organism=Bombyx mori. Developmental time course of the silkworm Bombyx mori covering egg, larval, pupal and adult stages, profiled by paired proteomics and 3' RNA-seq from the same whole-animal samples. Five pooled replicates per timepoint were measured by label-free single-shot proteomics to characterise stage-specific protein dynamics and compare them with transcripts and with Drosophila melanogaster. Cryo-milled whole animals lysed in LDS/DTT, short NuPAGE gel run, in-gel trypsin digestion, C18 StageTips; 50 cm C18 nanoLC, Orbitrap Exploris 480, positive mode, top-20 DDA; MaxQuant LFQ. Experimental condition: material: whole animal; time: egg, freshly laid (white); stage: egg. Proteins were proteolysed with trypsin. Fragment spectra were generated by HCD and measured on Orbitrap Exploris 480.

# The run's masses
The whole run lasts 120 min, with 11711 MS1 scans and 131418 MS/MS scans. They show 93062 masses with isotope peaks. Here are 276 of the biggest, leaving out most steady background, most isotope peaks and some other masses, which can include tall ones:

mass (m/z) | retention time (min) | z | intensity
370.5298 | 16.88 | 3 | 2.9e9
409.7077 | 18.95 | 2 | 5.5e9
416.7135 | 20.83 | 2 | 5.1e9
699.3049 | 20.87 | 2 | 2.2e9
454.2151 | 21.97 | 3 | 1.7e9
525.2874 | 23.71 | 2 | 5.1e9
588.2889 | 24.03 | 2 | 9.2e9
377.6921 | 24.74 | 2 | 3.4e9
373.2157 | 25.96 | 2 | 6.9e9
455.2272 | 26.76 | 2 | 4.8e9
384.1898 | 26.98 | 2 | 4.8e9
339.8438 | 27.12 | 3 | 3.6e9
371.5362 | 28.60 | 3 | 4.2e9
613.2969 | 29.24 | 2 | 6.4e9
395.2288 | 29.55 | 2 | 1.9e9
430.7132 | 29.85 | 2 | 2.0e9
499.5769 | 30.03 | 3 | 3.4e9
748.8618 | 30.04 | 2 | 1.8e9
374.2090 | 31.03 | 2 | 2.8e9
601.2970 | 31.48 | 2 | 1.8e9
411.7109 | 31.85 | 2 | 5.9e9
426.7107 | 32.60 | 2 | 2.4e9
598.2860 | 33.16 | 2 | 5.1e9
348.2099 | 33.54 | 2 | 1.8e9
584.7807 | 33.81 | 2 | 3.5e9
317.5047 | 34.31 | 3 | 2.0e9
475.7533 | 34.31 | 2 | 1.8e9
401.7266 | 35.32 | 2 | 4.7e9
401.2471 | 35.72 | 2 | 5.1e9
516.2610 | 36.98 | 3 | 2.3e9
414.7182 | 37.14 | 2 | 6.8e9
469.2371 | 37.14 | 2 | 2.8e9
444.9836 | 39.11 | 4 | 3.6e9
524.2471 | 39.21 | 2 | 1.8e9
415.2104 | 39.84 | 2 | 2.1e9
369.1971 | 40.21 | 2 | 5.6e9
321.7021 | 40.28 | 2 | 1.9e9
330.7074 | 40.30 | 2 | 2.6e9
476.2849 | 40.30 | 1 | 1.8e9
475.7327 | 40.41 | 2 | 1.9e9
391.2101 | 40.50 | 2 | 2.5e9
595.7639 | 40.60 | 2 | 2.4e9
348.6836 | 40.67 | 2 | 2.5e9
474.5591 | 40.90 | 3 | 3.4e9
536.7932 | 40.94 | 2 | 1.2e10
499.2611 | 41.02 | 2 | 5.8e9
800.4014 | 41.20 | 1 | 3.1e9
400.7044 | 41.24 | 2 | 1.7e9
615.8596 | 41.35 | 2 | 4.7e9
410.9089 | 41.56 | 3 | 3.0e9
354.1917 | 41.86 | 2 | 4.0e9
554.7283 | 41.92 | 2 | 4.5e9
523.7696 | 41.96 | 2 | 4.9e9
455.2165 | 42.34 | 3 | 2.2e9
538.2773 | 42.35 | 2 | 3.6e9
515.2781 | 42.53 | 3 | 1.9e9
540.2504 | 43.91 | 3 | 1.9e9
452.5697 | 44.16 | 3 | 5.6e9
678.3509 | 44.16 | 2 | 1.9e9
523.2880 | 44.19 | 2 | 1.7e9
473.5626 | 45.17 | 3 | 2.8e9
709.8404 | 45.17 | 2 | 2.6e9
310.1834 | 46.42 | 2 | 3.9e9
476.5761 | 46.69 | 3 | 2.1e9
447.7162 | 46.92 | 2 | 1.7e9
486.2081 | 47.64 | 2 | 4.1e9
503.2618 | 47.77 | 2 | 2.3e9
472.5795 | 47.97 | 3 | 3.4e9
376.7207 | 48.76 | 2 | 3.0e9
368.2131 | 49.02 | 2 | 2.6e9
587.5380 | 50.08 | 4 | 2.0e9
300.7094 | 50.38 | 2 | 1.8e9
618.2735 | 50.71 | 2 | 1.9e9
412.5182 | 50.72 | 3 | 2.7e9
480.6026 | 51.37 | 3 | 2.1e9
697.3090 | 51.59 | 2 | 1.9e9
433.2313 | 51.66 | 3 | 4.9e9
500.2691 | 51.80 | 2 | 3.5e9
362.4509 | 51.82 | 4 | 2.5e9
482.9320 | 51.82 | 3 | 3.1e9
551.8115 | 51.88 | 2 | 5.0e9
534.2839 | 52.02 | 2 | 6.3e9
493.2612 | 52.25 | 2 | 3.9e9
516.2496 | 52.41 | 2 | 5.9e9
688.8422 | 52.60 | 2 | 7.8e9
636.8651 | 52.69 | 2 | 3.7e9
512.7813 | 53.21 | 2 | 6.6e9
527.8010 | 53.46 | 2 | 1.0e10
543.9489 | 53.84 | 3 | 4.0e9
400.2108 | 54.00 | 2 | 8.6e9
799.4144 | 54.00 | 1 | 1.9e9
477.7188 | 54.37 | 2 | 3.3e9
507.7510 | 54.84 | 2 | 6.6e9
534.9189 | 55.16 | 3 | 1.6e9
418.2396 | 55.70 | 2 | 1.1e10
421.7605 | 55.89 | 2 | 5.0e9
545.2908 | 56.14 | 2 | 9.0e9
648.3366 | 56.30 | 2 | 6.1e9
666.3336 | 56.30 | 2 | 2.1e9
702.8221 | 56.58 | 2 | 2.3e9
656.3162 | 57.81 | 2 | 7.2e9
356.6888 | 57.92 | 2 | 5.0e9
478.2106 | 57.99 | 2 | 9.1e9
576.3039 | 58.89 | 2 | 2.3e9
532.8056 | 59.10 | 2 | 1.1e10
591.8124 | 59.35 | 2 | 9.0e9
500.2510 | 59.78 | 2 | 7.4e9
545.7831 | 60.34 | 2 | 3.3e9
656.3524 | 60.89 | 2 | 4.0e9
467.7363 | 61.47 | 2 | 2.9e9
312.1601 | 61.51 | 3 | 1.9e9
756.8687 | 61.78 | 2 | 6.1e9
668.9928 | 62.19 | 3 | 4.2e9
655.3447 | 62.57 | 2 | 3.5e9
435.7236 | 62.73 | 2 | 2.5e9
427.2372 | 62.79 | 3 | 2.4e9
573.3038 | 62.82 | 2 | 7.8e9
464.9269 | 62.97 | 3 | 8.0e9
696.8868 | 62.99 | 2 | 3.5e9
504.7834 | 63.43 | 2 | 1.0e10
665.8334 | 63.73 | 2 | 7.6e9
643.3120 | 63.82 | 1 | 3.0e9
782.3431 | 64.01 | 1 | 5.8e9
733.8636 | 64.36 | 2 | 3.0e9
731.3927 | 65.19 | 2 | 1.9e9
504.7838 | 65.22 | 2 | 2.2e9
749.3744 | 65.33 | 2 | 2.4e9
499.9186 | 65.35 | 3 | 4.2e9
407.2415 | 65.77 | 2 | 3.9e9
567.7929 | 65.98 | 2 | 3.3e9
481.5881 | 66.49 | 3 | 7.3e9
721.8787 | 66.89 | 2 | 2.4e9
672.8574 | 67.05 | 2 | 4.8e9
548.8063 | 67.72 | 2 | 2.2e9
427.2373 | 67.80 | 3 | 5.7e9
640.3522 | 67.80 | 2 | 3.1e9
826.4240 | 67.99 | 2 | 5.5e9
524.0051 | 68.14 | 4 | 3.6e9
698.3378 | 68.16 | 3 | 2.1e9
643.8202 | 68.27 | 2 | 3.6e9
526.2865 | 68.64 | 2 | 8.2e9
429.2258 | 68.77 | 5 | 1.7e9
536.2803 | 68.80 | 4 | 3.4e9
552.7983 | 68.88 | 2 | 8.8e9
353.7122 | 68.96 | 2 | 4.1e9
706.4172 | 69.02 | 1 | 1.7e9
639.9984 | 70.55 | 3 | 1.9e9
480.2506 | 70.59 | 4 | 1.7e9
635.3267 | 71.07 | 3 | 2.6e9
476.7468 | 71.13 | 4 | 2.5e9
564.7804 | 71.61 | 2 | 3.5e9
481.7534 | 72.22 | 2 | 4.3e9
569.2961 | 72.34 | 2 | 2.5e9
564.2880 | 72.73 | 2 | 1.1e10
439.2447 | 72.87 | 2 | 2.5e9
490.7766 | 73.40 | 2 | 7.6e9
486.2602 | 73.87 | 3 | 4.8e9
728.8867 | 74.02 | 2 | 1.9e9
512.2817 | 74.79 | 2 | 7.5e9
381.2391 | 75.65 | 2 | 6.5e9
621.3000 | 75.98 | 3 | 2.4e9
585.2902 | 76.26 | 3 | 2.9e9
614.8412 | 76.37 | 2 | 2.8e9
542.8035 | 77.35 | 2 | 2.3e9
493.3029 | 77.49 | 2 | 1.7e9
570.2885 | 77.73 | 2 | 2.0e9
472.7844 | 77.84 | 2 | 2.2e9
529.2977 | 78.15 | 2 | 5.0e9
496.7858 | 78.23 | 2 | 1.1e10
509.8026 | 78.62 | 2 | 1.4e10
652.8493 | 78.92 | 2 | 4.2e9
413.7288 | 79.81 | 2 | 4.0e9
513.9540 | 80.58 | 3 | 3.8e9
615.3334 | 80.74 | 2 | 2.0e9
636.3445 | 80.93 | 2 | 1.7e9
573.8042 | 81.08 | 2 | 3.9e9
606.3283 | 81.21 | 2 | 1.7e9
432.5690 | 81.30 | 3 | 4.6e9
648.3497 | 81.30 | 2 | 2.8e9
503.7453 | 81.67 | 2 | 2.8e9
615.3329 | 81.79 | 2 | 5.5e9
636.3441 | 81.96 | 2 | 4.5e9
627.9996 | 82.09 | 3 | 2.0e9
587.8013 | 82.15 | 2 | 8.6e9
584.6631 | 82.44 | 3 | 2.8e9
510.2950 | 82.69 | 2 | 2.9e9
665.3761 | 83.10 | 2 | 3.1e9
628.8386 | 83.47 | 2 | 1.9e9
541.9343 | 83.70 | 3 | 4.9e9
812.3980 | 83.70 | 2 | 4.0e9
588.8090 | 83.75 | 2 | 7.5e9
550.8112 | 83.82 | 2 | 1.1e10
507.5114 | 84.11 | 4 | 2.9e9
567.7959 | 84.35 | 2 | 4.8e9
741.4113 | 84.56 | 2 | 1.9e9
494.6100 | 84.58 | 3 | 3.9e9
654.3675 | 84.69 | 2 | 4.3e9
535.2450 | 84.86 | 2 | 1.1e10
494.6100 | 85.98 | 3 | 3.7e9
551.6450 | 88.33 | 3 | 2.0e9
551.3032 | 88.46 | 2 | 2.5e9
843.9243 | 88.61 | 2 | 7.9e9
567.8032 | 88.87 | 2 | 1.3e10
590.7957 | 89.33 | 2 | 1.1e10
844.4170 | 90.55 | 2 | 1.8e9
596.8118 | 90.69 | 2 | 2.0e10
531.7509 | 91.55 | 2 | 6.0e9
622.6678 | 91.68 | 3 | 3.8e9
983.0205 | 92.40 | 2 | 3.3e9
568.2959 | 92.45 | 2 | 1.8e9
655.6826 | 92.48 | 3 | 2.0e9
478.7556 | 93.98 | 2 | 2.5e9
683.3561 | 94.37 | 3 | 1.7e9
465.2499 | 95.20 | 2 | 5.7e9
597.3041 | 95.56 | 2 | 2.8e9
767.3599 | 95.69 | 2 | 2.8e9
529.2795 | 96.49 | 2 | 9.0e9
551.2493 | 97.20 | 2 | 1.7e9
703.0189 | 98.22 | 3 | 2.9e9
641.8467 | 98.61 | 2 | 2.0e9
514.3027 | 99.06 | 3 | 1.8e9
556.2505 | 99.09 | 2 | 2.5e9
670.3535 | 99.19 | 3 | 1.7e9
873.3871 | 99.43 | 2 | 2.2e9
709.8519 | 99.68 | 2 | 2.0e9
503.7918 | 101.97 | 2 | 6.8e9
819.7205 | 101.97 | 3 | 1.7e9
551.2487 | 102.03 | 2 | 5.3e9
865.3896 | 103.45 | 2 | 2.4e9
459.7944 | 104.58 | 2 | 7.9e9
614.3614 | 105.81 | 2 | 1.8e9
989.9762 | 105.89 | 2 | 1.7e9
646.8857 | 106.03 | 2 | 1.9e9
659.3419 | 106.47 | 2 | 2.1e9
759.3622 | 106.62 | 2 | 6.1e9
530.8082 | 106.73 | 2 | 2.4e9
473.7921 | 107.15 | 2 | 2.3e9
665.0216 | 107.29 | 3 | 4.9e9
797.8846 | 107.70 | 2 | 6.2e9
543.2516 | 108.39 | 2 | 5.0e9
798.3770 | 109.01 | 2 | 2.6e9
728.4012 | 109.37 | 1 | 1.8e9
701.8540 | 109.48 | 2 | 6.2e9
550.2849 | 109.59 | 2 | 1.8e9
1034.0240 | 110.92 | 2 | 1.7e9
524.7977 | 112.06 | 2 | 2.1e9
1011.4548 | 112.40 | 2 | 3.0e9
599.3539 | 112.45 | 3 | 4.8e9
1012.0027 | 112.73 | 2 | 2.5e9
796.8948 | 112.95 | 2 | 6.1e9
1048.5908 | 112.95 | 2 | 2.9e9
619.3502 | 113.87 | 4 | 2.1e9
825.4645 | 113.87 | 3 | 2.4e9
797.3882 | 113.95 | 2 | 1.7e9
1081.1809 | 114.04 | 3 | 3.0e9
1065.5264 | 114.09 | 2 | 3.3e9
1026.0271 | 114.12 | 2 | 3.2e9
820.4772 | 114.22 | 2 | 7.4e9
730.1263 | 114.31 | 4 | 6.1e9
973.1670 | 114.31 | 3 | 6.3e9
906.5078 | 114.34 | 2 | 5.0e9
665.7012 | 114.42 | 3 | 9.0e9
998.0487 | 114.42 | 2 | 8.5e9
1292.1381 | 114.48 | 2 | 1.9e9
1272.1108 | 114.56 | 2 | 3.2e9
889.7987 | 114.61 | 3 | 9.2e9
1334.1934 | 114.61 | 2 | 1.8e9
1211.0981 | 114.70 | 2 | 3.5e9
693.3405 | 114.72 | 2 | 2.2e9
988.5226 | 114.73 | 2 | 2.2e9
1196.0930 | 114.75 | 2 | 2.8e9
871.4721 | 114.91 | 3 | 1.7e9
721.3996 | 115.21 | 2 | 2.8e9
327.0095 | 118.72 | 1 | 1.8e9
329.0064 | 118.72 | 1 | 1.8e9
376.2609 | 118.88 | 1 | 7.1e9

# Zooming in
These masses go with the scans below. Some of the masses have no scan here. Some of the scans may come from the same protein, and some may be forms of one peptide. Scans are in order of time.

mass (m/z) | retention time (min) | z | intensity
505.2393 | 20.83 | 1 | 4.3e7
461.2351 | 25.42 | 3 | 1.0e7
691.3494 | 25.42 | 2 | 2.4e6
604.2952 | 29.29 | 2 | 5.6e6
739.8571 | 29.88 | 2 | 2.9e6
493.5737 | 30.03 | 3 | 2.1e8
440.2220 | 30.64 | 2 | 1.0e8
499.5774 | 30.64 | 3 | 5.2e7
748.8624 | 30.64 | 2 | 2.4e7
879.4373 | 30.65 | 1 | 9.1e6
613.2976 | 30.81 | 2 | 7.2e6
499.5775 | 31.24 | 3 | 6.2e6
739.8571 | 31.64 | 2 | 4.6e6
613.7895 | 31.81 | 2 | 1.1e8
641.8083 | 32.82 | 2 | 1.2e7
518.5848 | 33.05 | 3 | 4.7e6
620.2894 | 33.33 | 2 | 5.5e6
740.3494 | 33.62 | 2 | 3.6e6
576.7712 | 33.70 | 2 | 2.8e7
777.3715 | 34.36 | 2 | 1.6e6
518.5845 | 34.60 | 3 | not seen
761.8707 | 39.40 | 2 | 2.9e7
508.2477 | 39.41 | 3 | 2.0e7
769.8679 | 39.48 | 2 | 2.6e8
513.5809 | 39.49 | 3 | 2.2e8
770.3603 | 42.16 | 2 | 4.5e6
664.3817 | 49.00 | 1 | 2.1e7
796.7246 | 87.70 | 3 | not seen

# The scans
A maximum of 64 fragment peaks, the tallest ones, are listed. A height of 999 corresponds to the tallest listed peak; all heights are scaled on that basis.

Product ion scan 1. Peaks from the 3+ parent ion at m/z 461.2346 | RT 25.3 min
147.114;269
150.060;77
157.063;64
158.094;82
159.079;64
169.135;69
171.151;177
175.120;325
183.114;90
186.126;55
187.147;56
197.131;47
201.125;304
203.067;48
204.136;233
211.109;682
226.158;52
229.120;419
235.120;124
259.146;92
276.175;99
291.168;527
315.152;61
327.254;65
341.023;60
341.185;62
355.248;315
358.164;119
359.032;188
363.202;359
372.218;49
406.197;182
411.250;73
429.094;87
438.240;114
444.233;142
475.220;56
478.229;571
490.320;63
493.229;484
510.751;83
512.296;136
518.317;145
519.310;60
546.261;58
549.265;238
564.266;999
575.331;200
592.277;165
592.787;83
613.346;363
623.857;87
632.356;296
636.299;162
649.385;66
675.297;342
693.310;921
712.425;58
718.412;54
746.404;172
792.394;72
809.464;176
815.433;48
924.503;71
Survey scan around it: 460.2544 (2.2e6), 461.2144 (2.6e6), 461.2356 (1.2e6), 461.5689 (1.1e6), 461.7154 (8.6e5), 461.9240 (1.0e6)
Potential peptides:
* RVVYGGNSADSTR (near certain, 99%)
Explained peaks:
175.12: y1
363.20: y3
478.23: y4
549.27: y5
636.30: y6
355.25: b3
518.32: b4
575.33: b5
632.36: b6
746.40: b7
158.09: y1-17
327.25: a3
490.32: a4

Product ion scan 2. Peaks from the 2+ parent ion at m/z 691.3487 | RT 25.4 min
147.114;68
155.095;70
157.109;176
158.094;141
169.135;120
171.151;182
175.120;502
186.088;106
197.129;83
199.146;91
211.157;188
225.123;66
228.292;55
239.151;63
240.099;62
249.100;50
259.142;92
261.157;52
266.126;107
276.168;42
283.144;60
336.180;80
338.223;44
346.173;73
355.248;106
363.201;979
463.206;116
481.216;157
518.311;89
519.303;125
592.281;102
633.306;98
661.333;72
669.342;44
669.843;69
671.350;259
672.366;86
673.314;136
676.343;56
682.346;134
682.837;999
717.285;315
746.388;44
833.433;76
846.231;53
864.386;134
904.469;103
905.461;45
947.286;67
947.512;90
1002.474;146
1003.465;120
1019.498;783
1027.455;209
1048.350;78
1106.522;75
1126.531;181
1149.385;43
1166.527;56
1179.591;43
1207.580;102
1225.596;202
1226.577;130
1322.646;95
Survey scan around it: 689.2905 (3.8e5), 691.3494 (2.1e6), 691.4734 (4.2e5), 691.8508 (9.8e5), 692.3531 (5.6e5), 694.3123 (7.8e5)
The same neutral mass as scan 1, at another charge and at about the same time. The peaks in common include that scan's b3, b4, y1 and y3.
Potential peptides:
* RVVYGGNSADSTR (near certain, 99%)
Explained peaks:
175.12: y1
276.17: y2
363.20: y3
864.39: y9
1027.46: y10
1126.53: y11
1225.60: y12
355.25: b3
518.31: b4
833.43: b8
904.47: b9
1019.50: b10
1106.52: b11
1207.58: b12
157.11: y1-18
158.09: y1-17
259.14: y2-17
346.17: y3-17
239.15: b2-17
338.22: b3-17
1002.47: b10-17
1179.59: a12
682.35: prec-18^2
682.84: prec-17^2
171.15: int VV-28
199.15: int VV

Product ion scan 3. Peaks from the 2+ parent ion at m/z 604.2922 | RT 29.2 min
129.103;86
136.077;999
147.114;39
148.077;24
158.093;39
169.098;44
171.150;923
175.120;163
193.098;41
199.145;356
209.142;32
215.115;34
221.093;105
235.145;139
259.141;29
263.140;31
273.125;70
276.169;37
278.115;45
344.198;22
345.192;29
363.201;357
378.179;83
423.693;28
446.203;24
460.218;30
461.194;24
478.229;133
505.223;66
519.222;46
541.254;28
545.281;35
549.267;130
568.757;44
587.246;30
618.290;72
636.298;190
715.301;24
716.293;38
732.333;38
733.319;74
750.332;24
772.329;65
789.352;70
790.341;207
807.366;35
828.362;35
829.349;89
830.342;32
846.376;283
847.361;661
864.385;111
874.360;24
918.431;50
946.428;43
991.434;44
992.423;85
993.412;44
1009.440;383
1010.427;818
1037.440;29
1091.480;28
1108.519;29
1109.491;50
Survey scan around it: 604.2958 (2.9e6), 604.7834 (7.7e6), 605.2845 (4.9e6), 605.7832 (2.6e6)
Potential peptides: unassigned

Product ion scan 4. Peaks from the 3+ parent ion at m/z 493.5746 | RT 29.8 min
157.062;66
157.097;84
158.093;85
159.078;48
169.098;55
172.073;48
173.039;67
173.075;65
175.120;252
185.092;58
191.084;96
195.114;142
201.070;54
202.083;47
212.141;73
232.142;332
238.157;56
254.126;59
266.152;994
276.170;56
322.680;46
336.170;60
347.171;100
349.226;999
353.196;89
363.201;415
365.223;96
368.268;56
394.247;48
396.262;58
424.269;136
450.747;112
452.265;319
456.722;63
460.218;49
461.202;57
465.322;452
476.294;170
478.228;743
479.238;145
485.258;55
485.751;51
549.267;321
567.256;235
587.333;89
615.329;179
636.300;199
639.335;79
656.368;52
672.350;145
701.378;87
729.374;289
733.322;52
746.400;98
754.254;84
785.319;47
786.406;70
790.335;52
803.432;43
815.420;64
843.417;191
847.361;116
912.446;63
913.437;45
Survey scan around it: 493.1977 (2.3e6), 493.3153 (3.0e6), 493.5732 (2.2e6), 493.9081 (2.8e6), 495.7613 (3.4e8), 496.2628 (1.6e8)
Relative to scan 2, the neutral mass is about 97.02 Da heavier. The peaks in common include that scan's y1, y2 and y3. Moved by the same mass: scan 2's b3 to 452.27 (b4 here), b4 to 615.33 (b5 here).
Potential peptides:
* D[Dehydrated]RVVYGGNSADSTR (very likely, 85%)
Explained peaks:
175.12: y1
276.17: y2
363.20: y3
478.23: y4
549.27: y5
636.30: y6
254.13: b2
353.20: b3
452.27: b4
615.33: b5
672.35: b6
729.37: b7
843.42: b8
158.09: y1-17
460.22: y4-18
461.20: y4-17
733.32: y7-17
790.34: y8-17
847.36: y9-17
336.17: b3-17
912.45: b9-18
456.72: b9-18^2
424.27: a4
587.33: a5
701.38: a7
815.42: a8

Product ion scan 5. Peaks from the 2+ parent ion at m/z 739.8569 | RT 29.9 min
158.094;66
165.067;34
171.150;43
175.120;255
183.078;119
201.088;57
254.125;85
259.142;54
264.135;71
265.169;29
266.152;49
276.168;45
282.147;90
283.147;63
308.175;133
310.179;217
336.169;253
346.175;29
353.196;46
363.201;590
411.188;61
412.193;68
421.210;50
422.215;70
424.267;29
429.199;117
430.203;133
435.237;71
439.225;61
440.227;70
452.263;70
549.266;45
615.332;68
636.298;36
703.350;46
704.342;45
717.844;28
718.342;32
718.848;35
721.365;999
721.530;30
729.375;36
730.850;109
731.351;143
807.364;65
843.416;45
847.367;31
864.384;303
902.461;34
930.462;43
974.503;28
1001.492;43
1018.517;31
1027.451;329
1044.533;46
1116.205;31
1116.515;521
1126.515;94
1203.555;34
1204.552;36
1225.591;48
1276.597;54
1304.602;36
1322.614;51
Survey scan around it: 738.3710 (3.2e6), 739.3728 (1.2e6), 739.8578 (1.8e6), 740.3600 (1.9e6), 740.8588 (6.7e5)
The same neutral mass as scan 4, in a different charge state and at about the same time. Shared peaks include that scan's b5, b7, b8, y1, y2, y3, y5 and y6.
Potential peptides:
* D[Dehydrated]RVVYGGNSADSTR (very likely, 90%)
Explained peaks:
175.12: y1
276.17: y2
363.20: y3
549.27: y5
636.30: y6
807.36: y8
864.38: y9
1027.45: y10
1126.52: y11
1225.59: y12
254.13: b2
353.20: b3
452.26: b4
615.33: b5
729.38: b7
843.42: b8
422.22: b8^2
930.46: b9
1001.49: b10
1116.52: b11
1203.56: b12
1304.60: b13
158.09: y1-17
259.14: y2-17
346.18: y3-17
847.37: y9-17
336.17: b3-17
435.24: b4-17
424.27: a4
1276.60: a13
730.85: prec-18^2
731.35: prec-17^2
1204.55: b12+i

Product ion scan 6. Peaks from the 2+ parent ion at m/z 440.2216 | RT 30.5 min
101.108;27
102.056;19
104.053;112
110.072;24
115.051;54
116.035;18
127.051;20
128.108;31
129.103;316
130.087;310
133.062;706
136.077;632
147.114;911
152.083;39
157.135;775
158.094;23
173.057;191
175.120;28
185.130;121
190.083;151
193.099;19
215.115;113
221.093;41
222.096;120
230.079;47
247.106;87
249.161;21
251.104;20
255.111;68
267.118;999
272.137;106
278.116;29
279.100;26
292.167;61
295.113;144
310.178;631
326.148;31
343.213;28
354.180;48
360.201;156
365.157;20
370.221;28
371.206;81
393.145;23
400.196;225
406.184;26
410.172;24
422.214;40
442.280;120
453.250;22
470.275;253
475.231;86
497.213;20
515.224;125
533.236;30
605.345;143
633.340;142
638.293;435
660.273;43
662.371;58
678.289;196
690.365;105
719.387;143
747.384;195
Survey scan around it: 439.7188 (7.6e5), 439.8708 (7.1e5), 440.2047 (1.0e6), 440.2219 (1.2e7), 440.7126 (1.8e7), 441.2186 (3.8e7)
Potential peptides:
* DRVVYGGN (near certain, 99%)
Explained peaks:
133.06: y1
190.08: y2
247.11: y3
410.17: y4
272.14: b2
371.21: b3
470.28: b4
633.34: b5
690.37: b6
747.38: b7
115.05: y1-18
116.04: y1-17
173.06: y2-17
230.08: y3-17
393.15: y4-17
255.11: b2-17
354.18: b3-17
453.25: b4-17
343.21: a3
442.28: a4
605.35: a5
662.37: a6
719.39: a7
278.12: int YGG
136.08: Y immonium

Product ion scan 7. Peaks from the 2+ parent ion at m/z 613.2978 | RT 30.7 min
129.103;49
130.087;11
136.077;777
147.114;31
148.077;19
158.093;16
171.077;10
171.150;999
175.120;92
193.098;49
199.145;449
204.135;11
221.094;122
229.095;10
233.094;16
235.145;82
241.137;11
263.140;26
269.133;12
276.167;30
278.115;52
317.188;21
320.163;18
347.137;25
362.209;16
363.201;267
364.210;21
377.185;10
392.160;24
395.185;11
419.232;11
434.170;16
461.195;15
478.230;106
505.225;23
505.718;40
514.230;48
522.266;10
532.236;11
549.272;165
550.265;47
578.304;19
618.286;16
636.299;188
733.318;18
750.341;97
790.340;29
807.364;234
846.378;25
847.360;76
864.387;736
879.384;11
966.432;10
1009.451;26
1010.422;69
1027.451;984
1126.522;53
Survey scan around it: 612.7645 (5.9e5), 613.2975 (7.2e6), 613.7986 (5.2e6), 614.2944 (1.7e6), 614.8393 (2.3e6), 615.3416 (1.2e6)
Compared with scan 1, the neutral mass is about 156.10 Da lighter. The peaks in common include scan 1's y1, y3, y4, y5 and y6. Moved by the same mass: scan 1's b3 to 199.15 (b2 here), b4 to 362.21 (b3 here), b5 to 419.23 (b4 here).
Potential peptides:
* VVYGGNSADSTR (near certain, 99%)
Explained peaks:
175.12: y1
276.17: y2
363.20: y3
478.23: y4
549.27: y5
636.30: y6
750.34: y7
807.36: y8
864.39: y9
1027.45: y10
514.23: y10^2
1126.52: y11
199.15: b2
362.21: b3
419.23: b4
158.09: y1-17
532.24: y5-17
618.29: y6-18
733.32: y7-17
790.34: y8-17
395.19: y8-18^2
847.36: y9-17
1010.42: y10-17
505.23: y10-18^2
505.72: y10-17^2
171.15: a2
193.10: int YG-28
221.09: int YG
229.10: int GGN
235.15: int VY-28
263.14: int VY
278.12: int YGG
320.16: int VYG
377.19: int VYGG
392.16: int YGGN
136.08: Y immonium

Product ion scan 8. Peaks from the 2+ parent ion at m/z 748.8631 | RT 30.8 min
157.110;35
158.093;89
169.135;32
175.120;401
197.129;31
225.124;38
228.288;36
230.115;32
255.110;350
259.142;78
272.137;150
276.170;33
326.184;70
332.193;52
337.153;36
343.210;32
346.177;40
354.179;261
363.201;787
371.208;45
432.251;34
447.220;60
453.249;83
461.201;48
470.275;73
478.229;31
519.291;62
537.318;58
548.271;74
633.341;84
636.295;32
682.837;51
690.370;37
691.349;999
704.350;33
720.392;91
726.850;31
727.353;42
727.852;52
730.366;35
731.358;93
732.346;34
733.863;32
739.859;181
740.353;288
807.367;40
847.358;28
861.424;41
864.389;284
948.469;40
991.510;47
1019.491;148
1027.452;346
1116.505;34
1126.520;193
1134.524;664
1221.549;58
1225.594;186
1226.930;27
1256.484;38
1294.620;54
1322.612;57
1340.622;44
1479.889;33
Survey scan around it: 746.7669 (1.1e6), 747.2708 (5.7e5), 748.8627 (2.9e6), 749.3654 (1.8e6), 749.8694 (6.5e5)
Compared with scan 4, this peptide measures about 18.01 Da heavier. Shared peaks include that scan's y1, y2, y3, y4 and y6. Shifted by that mass: that scan's b2 to 272.14, b3 to 371.21, b4 to 470.28, b5 to 633.34, b6 to 690.37.
Potential peptides:
* DRVVYGGNSADSTR (near certain, 99%)
Explained peaks:
175.12: y1
276.17: y2
363.20: y3
478.23: y4
636.30: y6
807.37: y8
864.39: y9
1027.45: y10
1126.52: y11
1225.59: y12
691.35: y13^2
272.14: b2
371.21: b3
470.28: b4
633.34: b5
690.37: b6
861.42: b8
948.47: b9
1019.49: b10
1134.52: b11
1221.55: b12
1322.61: b13
157.11: y1-18
158.09: y1-17
259.14: y2-17
346.18: y3-17
461.20: y4-17
847.36: y9-17
682.84: y13-17^2
255.11: b2-17
354.18: b3-17
453.25: b4-17
730.37: b7-17
1116.51: b11-18
343.21: a3
1294.62: a13
739.86: prec-18^2
740.35: prec-17^2

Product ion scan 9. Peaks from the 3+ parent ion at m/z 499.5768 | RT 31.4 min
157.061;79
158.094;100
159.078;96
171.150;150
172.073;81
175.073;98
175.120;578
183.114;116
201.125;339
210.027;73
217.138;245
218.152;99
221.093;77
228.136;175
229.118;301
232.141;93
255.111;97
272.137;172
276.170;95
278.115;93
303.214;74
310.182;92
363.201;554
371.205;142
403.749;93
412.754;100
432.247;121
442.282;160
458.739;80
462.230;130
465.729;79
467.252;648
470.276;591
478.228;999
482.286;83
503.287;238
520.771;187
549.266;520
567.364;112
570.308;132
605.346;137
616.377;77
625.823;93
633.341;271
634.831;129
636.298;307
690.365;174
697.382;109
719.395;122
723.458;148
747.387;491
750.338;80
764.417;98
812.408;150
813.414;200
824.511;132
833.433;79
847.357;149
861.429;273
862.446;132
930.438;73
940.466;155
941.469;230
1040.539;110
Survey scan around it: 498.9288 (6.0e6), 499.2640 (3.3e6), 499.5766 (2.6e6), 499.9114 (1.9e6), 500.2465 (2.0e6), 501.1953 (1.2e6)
The same neutral mass as scan 8, at another charge. Shared peaks include that scan's b5, b6, b8, y1, y2, y3, y4 and y6.
Potential peptides:
* DRVVYGGNSADSTR (near certain, 99%)
Explained peaks:
175.12: y1
276.17: y2
363.20: y3
478.23: y4
549.27: y5
636.30: y6
750.34: y7
272.14: b2
371.21: b3
470.28: b4
633.34: b5
690.37: b6
747.39: b7
861.43: b8
158.09: y1-17
847.36: y9-17
255.11: b2-17
930.44: b9-18
465.73: b9-18^2
442.28: a4
605.35: a5
833.43: a8
159.08: int SA
172.07: int GN
221.09: int YG
278.12: int YGG
Apparently also in the isolation window: GAVEVVQDEQHKR, charge 3, m/z 498.93; its peaks: b3 228.14, y2 303.21, y5 697.38, y6 812.41, y7 940.47

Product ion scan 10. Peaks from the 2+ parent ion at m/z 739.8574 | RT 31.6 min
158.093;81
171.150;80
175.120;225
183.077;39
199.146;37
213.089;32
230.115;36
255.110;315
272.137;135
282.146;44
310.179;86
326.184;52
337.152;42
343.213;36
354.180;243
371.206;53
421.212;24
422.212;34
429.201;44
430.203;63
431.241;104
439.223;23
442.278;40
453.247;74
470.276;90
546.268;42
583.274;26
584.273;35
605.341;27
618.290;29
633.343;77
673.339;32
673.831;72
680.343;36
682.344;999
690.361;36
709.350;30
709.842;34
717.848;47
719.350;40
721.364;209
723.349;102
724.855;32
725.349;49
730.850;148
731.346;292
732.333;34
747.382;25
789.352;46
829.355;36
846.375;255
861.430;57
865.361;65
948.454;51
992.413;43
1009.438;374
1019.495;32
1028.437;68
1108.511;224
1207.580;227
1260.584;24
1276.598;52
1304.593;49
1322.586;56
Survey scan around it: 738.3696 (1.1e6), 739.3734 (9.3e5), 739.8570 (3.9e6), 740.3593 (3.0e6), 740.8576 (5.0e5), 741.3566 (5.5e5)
Potential peptides:
* DRVVYGGNSAD[Dehydrated]STR (toss-up, 40%)
* DRVVYGGNSADST[Dehydrated]R (long shot, 25%)
* DRVVYGGNSADS[Dehydrated]TR (long shot, 20%)
The doubt is over which residue is modified.
Explained peaks under the best match:
175.12: y1
618.29: y6
732.33: y7
789.35: y8
846.38: y9
1009.44: y10
1108.51: y11
1207.58: y12
682.34: y13^2
272.14: b2
371.21: b3
470.28: b4
633.34: b5
690.36: b6
747.38: b7
861.43: b8
948.45: b9
1019.50: b10
1304.59: b13
158.09: y1-17
829.36: y9-17
992.41: y10-17
673.83: y13-17^2
255.11: b2-17
354.18: b3-17
453.25: b4-17
673.34: b6-17
422.21: b8-18^2
343.21: a3
442.28: a4
605.34: a5
1276.60: a13
730.85: prec-18^2
731.35: prec-17^2
171.15: int VV-28
199.15: int VV

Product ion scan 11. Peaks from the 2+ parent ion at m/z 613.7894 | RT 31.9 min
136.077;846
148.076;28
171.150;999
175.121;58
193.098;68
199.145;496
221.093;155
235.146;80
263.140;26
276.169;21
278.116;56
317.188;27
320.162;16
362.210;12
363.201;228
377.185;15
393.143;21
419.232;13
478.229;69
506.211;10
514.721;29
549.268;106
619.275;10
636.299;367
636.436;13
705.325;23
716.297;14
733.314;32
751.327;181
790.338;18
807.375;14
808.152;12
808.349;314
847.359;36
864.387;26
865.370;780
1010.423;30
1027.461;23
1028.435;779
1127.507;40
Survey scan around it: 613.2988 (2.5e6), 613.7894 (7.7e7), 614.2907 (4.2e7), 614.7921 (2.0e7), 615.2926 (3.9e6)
Against scan 7, this peptide measures about 0.98 Da heavier. Recurring here: that scan's b3, b4, y1, y2, y3, y4, y5 and y6. Shifted by that mass, divided by the ion's charge: scan 7's y7 to 751.33, y8 to 808.35, y9 to 865.37, y10 to 1028.44, y10^2 to 514.72.
Potential peptides:
* VVYGGN[Deamidated]SADSTR (near certain, 99%)
Explained peaks:
175.12: y1
276.17: y2
363.20: y3
478.23: y4
549.27: y5
636.30: y6
751.33: y7
808.35: y8
865.37: y9
1028.44: y10
514.72: y10^2
1127.51: y11
199.15: b2
362.21: b3
419.23: b4
864.39: b9
619.28: y6-17
733.31: y7-18
790.34: y8-18
1010.42: y10-18
506.21: y10-17^2
847.36: b9-17
171.15: a2
193.10: int YG-28
221.09: int YG
235.15: int VY-28
263.14: int VY
278.12: int YGG
320.16: int VYG
377.19: int VYGG
393.14: int YGGN[Deamidated]
136.08: Y immonium

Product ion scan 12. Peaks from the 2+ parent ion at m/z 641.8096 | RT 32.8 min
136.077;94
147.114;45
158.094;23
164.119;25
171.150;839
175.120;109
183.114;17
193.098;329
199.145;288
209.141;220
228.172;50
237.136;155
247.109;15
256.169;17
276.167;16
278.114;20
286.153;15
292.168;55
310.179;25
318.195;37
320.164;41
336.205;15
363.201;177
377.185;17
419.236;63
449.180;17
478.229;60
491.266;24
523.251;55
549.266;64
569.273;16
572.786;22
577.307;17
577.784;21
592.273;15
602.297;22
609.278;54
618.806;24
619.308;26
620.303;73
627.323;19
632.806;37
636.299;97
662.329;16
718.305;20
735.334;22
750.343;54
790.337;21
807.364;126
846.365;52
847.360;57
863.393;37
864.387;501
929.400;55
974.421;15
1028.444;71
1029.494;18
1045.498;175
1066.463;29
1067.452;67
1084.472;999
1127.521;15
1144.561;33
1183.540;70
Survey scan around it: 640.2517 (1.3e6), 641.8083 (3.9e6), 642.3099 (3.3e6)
Potential peptides: unidentified

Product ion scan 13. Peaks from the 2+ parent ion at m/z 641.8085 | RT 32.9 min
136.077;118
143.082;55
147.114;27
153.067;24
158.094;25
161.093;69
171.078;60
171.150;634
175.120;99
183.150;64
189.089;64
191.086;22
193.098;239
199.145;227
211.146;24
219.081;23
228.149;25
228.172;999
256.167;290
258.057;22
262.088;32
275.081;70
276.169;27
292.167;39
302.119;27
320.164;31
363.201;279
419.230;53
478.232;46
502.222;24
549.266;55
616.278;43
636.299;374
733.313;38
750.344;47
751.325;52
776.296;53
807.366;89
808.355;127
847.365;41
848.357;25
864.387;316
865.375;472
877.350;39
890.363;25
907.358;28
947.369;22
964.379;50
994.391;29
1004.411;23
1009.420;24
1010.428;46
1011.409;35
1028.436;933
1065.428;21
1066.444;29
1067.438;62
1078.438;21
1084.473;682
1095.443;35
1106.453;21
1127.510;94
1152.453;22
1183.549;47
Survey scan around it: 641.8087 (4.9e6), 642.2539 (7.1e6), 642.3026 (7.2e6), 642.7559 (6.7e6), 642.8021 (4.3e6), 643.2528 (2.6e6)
Potential peptides: none found

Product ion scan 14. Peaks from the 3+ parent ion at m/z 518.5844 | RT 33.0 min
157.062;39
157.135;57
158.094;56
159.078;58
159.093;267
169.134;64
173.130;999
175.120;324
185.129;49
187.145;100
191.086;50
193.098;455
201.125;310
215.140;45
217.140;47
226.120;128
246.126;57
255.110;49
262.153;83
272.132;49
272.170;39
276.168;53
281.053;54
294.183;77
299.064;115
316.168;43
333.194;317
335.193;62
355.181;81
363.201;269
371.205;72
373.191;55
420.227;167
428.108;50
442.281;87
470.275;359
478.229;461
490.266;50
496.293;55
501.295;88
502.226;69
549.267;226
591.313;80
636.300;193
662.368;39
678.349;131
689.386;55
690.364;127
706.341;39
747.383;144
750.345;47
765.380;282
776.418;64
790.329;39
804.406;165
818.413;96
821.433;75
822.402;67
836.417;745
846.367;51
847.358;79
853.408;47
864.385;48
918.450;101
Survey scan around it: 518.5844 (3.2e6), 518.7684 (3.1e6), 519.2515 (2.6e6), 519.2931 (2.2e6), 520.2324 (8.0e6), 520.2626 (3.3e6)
Potential peptides: none found

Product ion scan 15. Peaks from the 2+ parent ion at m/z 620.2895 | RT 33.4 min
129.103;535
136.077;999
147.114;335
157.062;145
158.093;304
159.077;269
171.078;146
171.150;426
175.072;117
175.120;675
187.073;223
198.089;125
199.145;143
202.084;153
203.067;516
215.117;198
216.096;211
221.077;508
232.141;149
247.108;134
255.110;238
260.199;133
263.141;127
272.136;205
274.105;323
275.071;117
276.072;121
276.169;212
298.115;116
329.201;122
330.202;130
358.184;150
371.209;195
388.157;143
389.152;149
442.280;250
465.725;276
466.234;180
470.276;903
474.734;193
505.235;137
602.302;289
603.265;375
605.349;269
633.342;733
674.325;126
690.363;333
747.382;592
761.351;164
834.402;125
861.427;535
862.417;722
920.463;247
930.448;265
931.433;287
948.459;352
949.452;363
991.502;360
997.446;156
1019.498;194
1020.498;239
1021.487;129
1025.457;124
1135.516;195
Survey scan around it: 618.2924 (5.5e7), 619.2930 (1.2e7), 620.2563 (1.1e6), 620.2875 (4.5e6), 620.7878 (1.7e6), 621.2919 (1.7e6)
Against scan 9, the neutral mass is about 257.14 Da lighter. Shared peaks include that scan's b2, b3, b4, b5, b6, b7 and b8. Shifted by that mass: scan 9's y4 to 221.08 (y2 here).
Potential peptides:
* DRVVYGGNSADS (near certain, 99%)
Explained peaks:
221.08: y2
272.14: b2
371.21: b3
470.28: b4
633.34: b5
690.36: b6
747.38: b7
861.43: b8
948.46: b9
474.73: b9^2
1019.50: b10
203.07: y2-18
274.11: y3-18
255.11: b2-17
930.45: b9-18
931.43: b9-17
465.73: b9-18^2
442.28: a4
605.35: a5
920.46: a9
991.50: a10
159.08: int SA
171.15: int VV-28
187.07: int AD
199.15: int VV
202.08: int NS
263.14: int VY
136.08: Y immonium
1020.50: b10+i

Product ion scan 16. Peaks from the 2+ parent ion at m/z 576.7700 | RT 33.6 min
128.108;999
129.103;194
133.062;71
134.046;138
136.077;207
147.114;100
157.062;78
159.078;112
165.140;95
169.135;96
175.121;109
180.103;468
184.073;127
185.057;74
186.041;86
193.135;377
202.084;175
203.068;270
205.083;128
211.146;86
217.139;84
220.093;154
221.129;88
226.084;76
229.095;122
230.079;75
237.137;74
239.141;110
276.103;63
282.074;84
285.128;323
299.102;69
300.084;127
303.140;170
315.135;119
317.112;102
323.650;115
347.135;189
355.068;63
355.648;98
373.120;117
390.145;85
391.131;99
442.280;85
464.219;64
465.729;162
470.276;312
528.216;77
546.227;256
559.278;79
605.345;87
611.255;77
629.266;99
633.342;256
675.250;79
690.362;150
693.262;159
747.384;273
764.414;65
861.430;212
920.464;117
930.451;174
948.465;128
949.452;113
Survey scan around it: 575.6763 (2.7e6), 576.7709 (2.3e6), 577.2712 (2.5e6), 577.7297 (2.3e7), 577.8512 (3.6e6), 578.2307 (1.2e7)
Relative to scan 15, the neutral mass is about 87.04 Da lighter. Shared peaks include that scan's b4, b5, b6, b7, b8 and b9.
Potential peptides:
* DRVVYGGNSAD (near certain, 99%)
Explained peaks:
134.05: y1
205.08: y2
470.28: b4
633.34: b5
690.36: b6
747.38: b7
861.43: b8
948.47: b9
930.45: b9-18
465.73: b9-18^2
442.28: a4
605.35: a5
920.46: a9
229.10: int GGN
136.08: Y immonium

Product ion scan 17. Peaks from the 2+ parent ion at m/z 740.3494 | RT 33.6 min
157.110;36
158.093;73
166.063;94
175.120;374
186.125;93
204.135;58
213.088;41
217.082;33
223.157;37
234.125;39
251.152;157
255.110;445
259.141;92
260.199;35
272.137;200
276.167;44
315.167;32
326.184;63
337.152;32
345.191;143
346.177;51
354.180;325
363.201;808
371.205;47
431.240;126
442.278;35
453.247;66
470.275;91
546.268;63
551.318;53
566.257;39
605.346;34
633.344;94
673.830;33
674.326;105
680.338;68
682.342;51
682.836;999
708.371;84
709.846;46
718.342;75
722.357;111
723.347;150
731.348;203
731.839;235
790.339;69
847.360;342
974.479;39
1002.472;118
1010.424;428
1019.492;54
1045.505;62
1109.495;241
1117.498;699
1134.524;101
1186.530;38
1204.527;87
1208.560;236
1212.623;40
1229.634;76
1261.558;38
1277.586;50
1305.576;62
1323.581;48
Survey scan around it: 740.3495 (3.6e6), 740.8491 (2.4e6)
Against scan 9, the neutral mass is about 17.02 Da lighter. Recurring here: that scan's b2, b3, b4, b5, y1, y2 and y3.
Potential peptides:
* DRVVYGGN[Ammonia-loss]SADSTR (likely, 70%)
Explained peaks:
175.12: y1
276.17: y2
363.20: y3
790.34: y8
847.36: y9
1010.42: y10
1109.50: y11
1208.56: y12
682.84: y13^2
272.14: b2
371.21: b3
470.28: b4
633.34: b5
1002.47: b10
1117.50: b11
1204.53: b12
1305.58: b13
157.11: y1-18
158.09: y1-17
259.14: y2-17
345.19: y3-18
346.18: y3-17
673.83: y13-18^2
674.33: y13-17^2
255.11: b2-17
354.18: b3-17
453.25: b4-17
1186.53: b12-18
442.28: a4
605.35: a5
974.48: a10
1277.59: a13
731.35: prec-18^2
731.84: prec-17^2

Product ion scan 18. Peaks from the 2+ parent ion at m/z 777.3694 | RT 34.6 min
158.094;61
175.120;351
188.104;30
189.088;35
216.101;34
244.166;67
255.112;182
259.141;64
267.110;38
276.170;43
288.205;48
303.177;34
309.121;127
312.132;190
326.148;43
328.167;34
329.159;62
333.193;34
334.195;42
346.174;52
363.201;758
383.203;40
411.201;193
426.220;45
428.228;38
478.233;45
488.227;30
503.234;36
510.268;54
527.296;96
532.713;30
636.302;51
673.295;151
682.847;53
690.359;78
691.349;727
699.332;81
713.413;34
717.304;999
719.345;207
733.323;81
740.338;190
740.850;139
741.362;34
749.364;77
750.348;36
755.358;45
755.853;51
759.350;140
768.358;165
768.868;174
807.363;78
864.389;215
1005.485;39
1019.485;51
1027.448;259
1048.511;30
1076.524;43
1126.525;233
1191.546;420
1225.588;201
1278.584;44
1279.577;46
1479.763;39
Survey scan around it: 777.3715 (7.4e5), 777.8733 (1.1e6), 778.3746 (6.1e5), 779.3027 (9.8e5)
Relative to scan 8, the neutral mass is about 57.01 Da heavier. Recurring here: that scan's y4, y6, y8, y9, y10, y11, y12 and y13^2. Shifted by that mass: that scan's b2 to 329.16, b3 to 428.23, b4 to 527.30, b5 to 690.36, b9 to 1005.49.
Potential peptides:
* [Carbamidomethyl]-DRVVYGGNSADSTR (likely, 65%)
* D[Carbamidomethyl]RVVYGGNSADSTR (long shot, 25%)
The doubt is over which residue is modified.
Explained peaks under the best match:
175.12: y1
276.17: y2
363.20: y3
478.23: y4
636.30: y6
750.35: y7
807.36: y8
864.39: y9
1027.45: y10
1126.53: y11
1225.59: y12
691.35: y13^2
329.16: b2
428.23: b3
527.30: b4
690.36: b5
1005.49: b9
1076.52: b10
1191.55: b11
1278.58: b12
158.09: y1-17
259.14: y2-17
346.17: y3-17
733.32: y7-17
682.85: y13-17^2
312.13: b2-17
411.20: b3-17
510.27: b4-17
768.36: prec-18^2
768.87: prec-17^2
189.09: int ST
1279.58: b12+i

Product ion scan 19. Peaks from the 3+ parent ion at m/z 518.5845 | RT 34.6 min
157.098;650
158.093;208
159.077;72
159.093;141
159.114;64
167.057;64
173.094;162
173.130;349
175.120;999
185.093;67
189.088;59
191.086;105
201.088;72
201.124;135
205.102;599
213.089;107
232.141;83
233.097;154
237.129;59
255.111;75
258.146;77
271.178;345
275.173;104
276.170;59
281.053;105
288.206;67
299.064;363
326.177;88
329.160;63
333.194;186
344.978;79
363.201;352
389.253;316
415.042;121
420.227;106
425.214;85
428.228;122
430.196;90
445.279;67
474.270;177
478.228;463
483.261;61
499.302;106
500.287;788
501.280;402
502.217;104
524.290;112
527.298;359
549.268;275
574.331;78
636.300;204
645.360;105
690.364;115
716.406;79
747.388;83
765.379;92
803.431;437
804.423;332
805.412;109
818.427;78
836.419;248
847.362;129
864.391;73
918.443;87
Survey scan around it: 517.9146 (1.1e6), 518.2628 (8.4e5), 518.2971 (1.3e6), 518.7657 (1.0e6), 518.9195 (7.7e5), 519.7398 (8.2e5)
Against scan 8, the neutral mass is about 57.02 Da heavier. Shared peaks include scan 8's y1, y2, y3, y4, y6 and y9. Shifted by that mass: that scan's b2 to 329.16, b3 to 428.23, b4 to 527.30, b5 to 690.36, b6 to 747.39.
Potential peptides:
* [Carbamidomethyl]-DRVVYGGNSADSTR (toss-up, 55%)
* D[Carbamidomethyl]RVVYGGNSADSTR (long shot, 15%)
The doubt is over which residue is modified.
Explained peaks under the best match:
175.12: y1
276.17: y2
363.20: y3
478.23: y4
549.27: y5
636.30: y6
864.39: y9
329.16: b2
428.23: b3
527.30: b4
690.36: b5
747.39: b6
918.44: b8
158.09: y1-17
847.36: y9-17
499.30: a4

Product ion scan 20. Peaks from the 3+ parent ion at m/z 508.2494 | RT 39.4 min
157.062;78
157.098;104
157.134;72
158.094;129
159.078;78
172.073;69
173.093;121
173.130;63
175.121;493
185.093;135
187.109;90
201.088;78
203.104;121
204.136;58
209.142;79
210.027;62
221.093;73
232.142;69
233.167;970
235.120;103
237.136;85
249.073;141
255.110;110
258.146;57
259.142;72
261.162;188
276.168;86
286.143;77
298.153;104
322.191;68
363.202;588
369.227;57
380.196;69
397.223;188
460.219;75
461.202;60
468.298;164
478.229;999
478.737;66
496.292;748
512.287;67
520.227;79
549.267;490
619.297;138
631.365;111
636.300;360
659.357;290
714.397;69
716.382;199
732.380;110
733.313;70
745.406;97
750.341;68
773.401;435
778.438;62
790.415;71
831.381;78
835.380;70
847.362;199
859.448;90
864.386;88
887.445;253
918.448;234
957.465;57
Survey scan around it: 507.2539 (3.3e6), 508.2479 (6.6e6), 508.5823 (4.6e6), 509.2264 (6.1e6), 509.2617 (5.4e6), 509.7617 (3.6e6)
Relative to scan 8, this peptide measures about 26.01 Da heavier. Recurring here: scan 8's y1, y2, y3, y4, y6 and y9. Shifted by that mass: that scan's b2 to 298.15, b3 to 397.22, b4 to 496.29, b5 to 659.36, b6 to 716.38.
Potential peptides:
* [Delta:H(2)C(2)]-DRVVYGGNSADSTR (very likely, 85%)
Explained peaks:
175.12: y1
276.17: y2
363.20: y3
478.23: y4
549.27: y5
636.30: y6
750.34: y7
864.39: y9
298.15: b2
397.22: b3
496.29: b4
659.36: b5
716.38: b6
773.40: b7
887.45: b8
158.09: y1-17
259.14: y2-17
460.22: y4-18
461.20: y4-17
733.31: y7-17
847.36: y9-17
380.20: b3-17
478.74: b9-18^2
369.23: a3
468.30: a4
631.37: a5
745.41: a7
859.45: a8
159.08: int SA
172.07: int GN
221.09: int YG

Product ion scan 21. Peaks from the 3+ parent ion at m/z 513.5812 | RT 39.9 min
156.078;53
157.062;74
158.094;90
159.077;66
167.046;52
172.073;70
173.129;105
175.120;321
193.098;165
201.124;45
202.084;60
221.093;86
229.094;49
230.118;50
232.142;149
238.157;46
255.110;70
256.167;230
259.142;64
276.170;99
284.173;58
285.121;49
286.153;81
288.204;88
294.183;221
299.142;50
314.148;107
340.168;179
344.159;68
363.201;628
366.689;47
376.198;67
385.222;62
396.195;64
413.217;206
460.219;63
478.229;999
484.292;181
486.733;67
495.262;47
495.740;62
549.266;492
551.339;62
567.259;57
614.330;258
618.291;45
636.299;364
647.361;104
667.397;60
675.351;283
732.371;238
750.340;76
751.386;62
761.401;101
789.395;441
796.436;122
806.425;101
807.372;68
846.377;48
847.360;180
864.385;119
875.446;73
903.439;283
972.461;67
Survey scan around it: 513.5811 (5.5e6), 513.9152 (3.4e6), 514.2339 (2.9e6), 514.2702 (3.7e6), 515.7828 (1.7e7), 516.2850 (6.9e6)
Compared with scan 8, the neutral mass is about 42.01 Da heavier. The peaks in common include that scan's y1, y2, y3, y4, y6, y8 and y9. Moved by the same mass: scan 8's b2 to 314.15, b3 to 413.22, b5 to 675.35, b6 to 732.37, b8 to 903.44.
Potential peptides:
* [Acetyl]-DRVVYGGNSADSTR (very likely, 85%)
Explained peaks:
175.12: y1
276.17: y2
363.20: y3
478.23: y4
549.27: y5
636.30: y6
750.34: y7
807.37: y8
864.39: y9
314.15: b2
413.22: b3
675.35: b5
732.37: b6
366.69: b6^2
789.40: b7
903.44: b8
495.74: b9^2
158.09: y1-17
259.14: y2-17
460.22: y4-18
618.29: y6-18
846.38: y9-18
847.36: y9-17
495.26: b4-17
972.46: b9-18
486.73: b9-18^2
286.15: a2
385.22: a3
761.40: a7
875.45: a8
159.08: int SA
172.07: int GN
193.10: int YG-28
202.08: int NS
221.09: int YG
229.09: int GGN

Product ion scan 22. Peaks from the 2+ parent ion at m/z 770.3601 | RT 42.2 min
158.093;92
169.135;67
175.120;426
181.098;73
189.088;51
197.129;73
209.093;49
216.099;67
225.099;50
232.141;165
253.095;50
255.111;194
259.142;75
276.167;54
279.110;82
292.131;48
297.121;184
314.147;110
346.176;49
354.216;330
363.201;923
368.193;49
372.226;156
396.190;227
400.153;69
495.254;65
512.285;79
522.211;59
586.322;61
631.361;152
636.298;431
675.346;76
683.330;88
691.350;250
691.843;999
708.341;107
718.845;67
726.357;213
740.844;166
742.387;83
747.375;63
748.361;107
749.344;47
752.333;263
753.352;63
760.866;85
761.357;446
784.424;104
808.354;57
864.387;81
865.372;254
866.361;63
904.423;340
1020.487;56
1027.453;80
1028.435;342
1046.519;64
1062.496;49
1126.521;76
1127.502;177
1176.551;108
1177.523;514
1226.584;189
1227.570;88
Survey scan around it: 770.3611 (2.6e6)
Potential peptides:
* [Carbamyl]-DRVVYGGNSADSTR (toss-up, 40%)
Explained peaks:
175.12: y1
276.17: y2
363.20: y3
636.30: y6
864.39: y9
1027.45: y10
1126.52: y11
691.35: y13^2
904.42: b8
1062.50: b10
1177.52: b11
158.09: y1-17
259.14: y2-17
346.18: y3-17
761.36: prec-18^2

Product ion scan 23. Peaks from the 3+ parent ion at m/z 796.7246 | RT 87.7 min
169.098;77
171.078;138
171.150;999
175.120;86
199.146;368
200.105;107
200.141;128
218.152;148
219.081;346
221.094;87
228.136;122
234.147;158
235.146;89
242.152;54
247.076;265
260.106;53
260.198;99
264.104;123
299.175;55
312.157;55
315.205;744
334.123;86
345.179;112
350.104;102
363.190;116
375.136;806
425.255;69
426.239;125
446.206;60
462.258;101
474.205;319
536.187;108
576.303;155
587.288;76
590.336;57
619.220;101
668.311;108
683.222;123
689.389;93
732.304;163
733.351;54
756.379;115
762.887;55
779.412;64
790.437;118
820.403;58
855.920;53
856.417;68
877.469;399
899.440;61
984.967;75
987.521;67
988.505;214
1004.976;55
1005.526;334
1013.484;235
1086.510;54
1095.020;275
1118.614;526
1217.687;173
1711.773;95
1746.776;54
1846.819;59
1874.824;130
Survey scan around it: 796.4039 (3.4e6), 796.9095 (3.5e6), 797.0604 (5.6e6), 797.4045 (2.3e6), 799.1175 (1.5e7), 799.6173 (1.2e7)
Potential peptides:
* VVYGGNSADSTREQWFFQPAK isolated at M+1 (near certain, 99%)
Explained peaks:
218.15: y2
315.21: y3
590.34: y5
762.89: y12^2
820.40: y13^2
855.92: y14^2
899.44: y15^2
984.97: y17^2
1013.48: y18^2
1095.02: y19^2
199.15: b2
200.14: y2-18
425.26: y4-18
426.24: y4-17
1004.98: y18-17^2
1086.51: y19-17^2
171.15: a2
856.42: y14^2+i

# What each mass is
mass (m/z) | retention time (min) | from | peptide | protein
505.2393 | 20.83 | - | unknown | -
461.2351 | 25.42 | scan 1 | RVVYGGNSADSTR | Low molecular mass lipoprotein PBMHP-12 (P09335)
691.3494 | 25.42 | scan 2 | RVVYGGNSADSTR | Low molecular mass lipoprotein PBMHP-12 (P09335)
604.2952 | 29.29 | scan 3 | unknown | -
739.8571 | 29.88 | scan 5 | D[Dehydrated]RVVYGGNSADSTR | Low molecular mass lipoprotein PBMHP-12 (P09335)
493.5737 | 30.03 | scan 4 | D[Dehydrated]RVVYGGNSADSTR | Low molecular mass lipoprotein PBMHP-12 (P09335)
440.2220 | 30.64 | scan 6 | DRVVYGGN | Low molecular mass lipoprotein PBMHP-12 (P09335)
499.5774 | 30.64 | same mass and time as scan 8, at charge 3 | DRVVYGGNSADSTR | Low molecular mass lipoprotein PBMHP-12 (P09335)
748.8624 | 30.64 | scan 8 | DRVVYGGNSADSTR | Low molecular mass lipoprotein PBMHP-12 (P09335)
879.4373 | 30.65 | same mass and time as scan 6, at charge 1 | DRVVYGGN | Low molecular mass lipoprotein PBMHP-12 (P09335)
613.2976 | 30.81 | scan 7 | VVYGGNSADSTR | Low molecular mass lipoprotein PBMHP-12 (P09335)
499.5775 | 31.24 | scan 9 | DRVVYGGNSADSTR | Low molecular mass lipoprotein PBMHP-12 (P09335)
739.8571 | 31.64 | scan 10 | DRVVYGGNSAD[Dehydrated]STR (site uncertain) | Low molecular mass lipoprotein PBMHP-12 (P09335)
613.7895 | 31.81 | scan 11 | VVYGGN[Deamidated]SADSTR | Low molecular mass lipoprotein PBMHP-12 (P09335)
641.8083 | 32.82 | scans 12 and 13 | unknown | -
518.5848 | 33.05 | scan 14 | unknown | -
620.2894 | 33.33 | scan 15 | DRVVYGGNSADS | Low molecular mass lipoprotein PBMHP-12 (P09335)
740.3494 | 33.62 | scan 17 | DRVVYGGN[Ammonia-loss]SADSTR (uncertain) | Low molecular mass lipoprotein PBMHP-12 (P09335), if the peptide is right
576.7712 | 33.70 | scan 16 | DRVVYGGNSAD | Low molecular mass lipoprotein PBMHP-12 (P09335)
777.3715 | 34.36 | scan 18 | [Carbamidomethyl]-DRVVYGGNSADSTR (site uncertain) | Low molecular mass lipoprotein PBMHP-12 (P09335)
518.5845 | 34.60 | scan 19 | [Carbamidomethyl]-DRVVYGGNSADSTR (uncertain) | Low molecular mass lipoprotein PBMHP-12 (P09335), if the peptide is right
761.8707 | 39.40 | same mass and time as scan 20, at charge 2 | [Delta:H(2)C(2)]-DRVVYGGNSADSTR | Low molecular mass lipoprotein PBMHP-12 (P09335)
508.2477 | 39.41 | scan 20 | [Delta:H(2)C(2)]-DRVVYGGNSADSTR | Low molecular mass lipoprotein PBMHP-12 (P09335)
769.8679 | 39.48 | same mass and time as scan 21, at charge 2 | [Acetyl]-DRVVYGGNSADSTR | Low molecular mass lipoprotein PBMHP-12 (P09335)
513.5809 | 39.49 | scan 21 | [Acetyl]-DRVVYGGNSADSTR | Low molecular mass lipoprotein PBMHP-12 (P09335)
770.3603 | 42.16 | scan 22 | [Carbamyl]-DRVVYGGNSADSTR (only a guess) | Low molecular mass lipoprotein PBMHP-12 (P09335), if the peptide is right
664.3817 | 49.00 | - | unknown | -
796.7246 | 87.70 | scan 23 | VVYGGNSADSTREQWFFQPAK isolated at M+1 | Low molecular mass lipoprotein PBMHP-12 (P09335)

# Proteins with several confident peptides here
- Scans 1, 2, 4, 5, 6, 7, 8, 9, 10, 11, 15, 16, 18, 20, 21 and 23: 7 peptides of Low molecular mass lipoprotein PBMHP-12 (P09335). These scans cover residues 189-211 of its 264 residues. Scans 17, 19 and 22 may belong here too.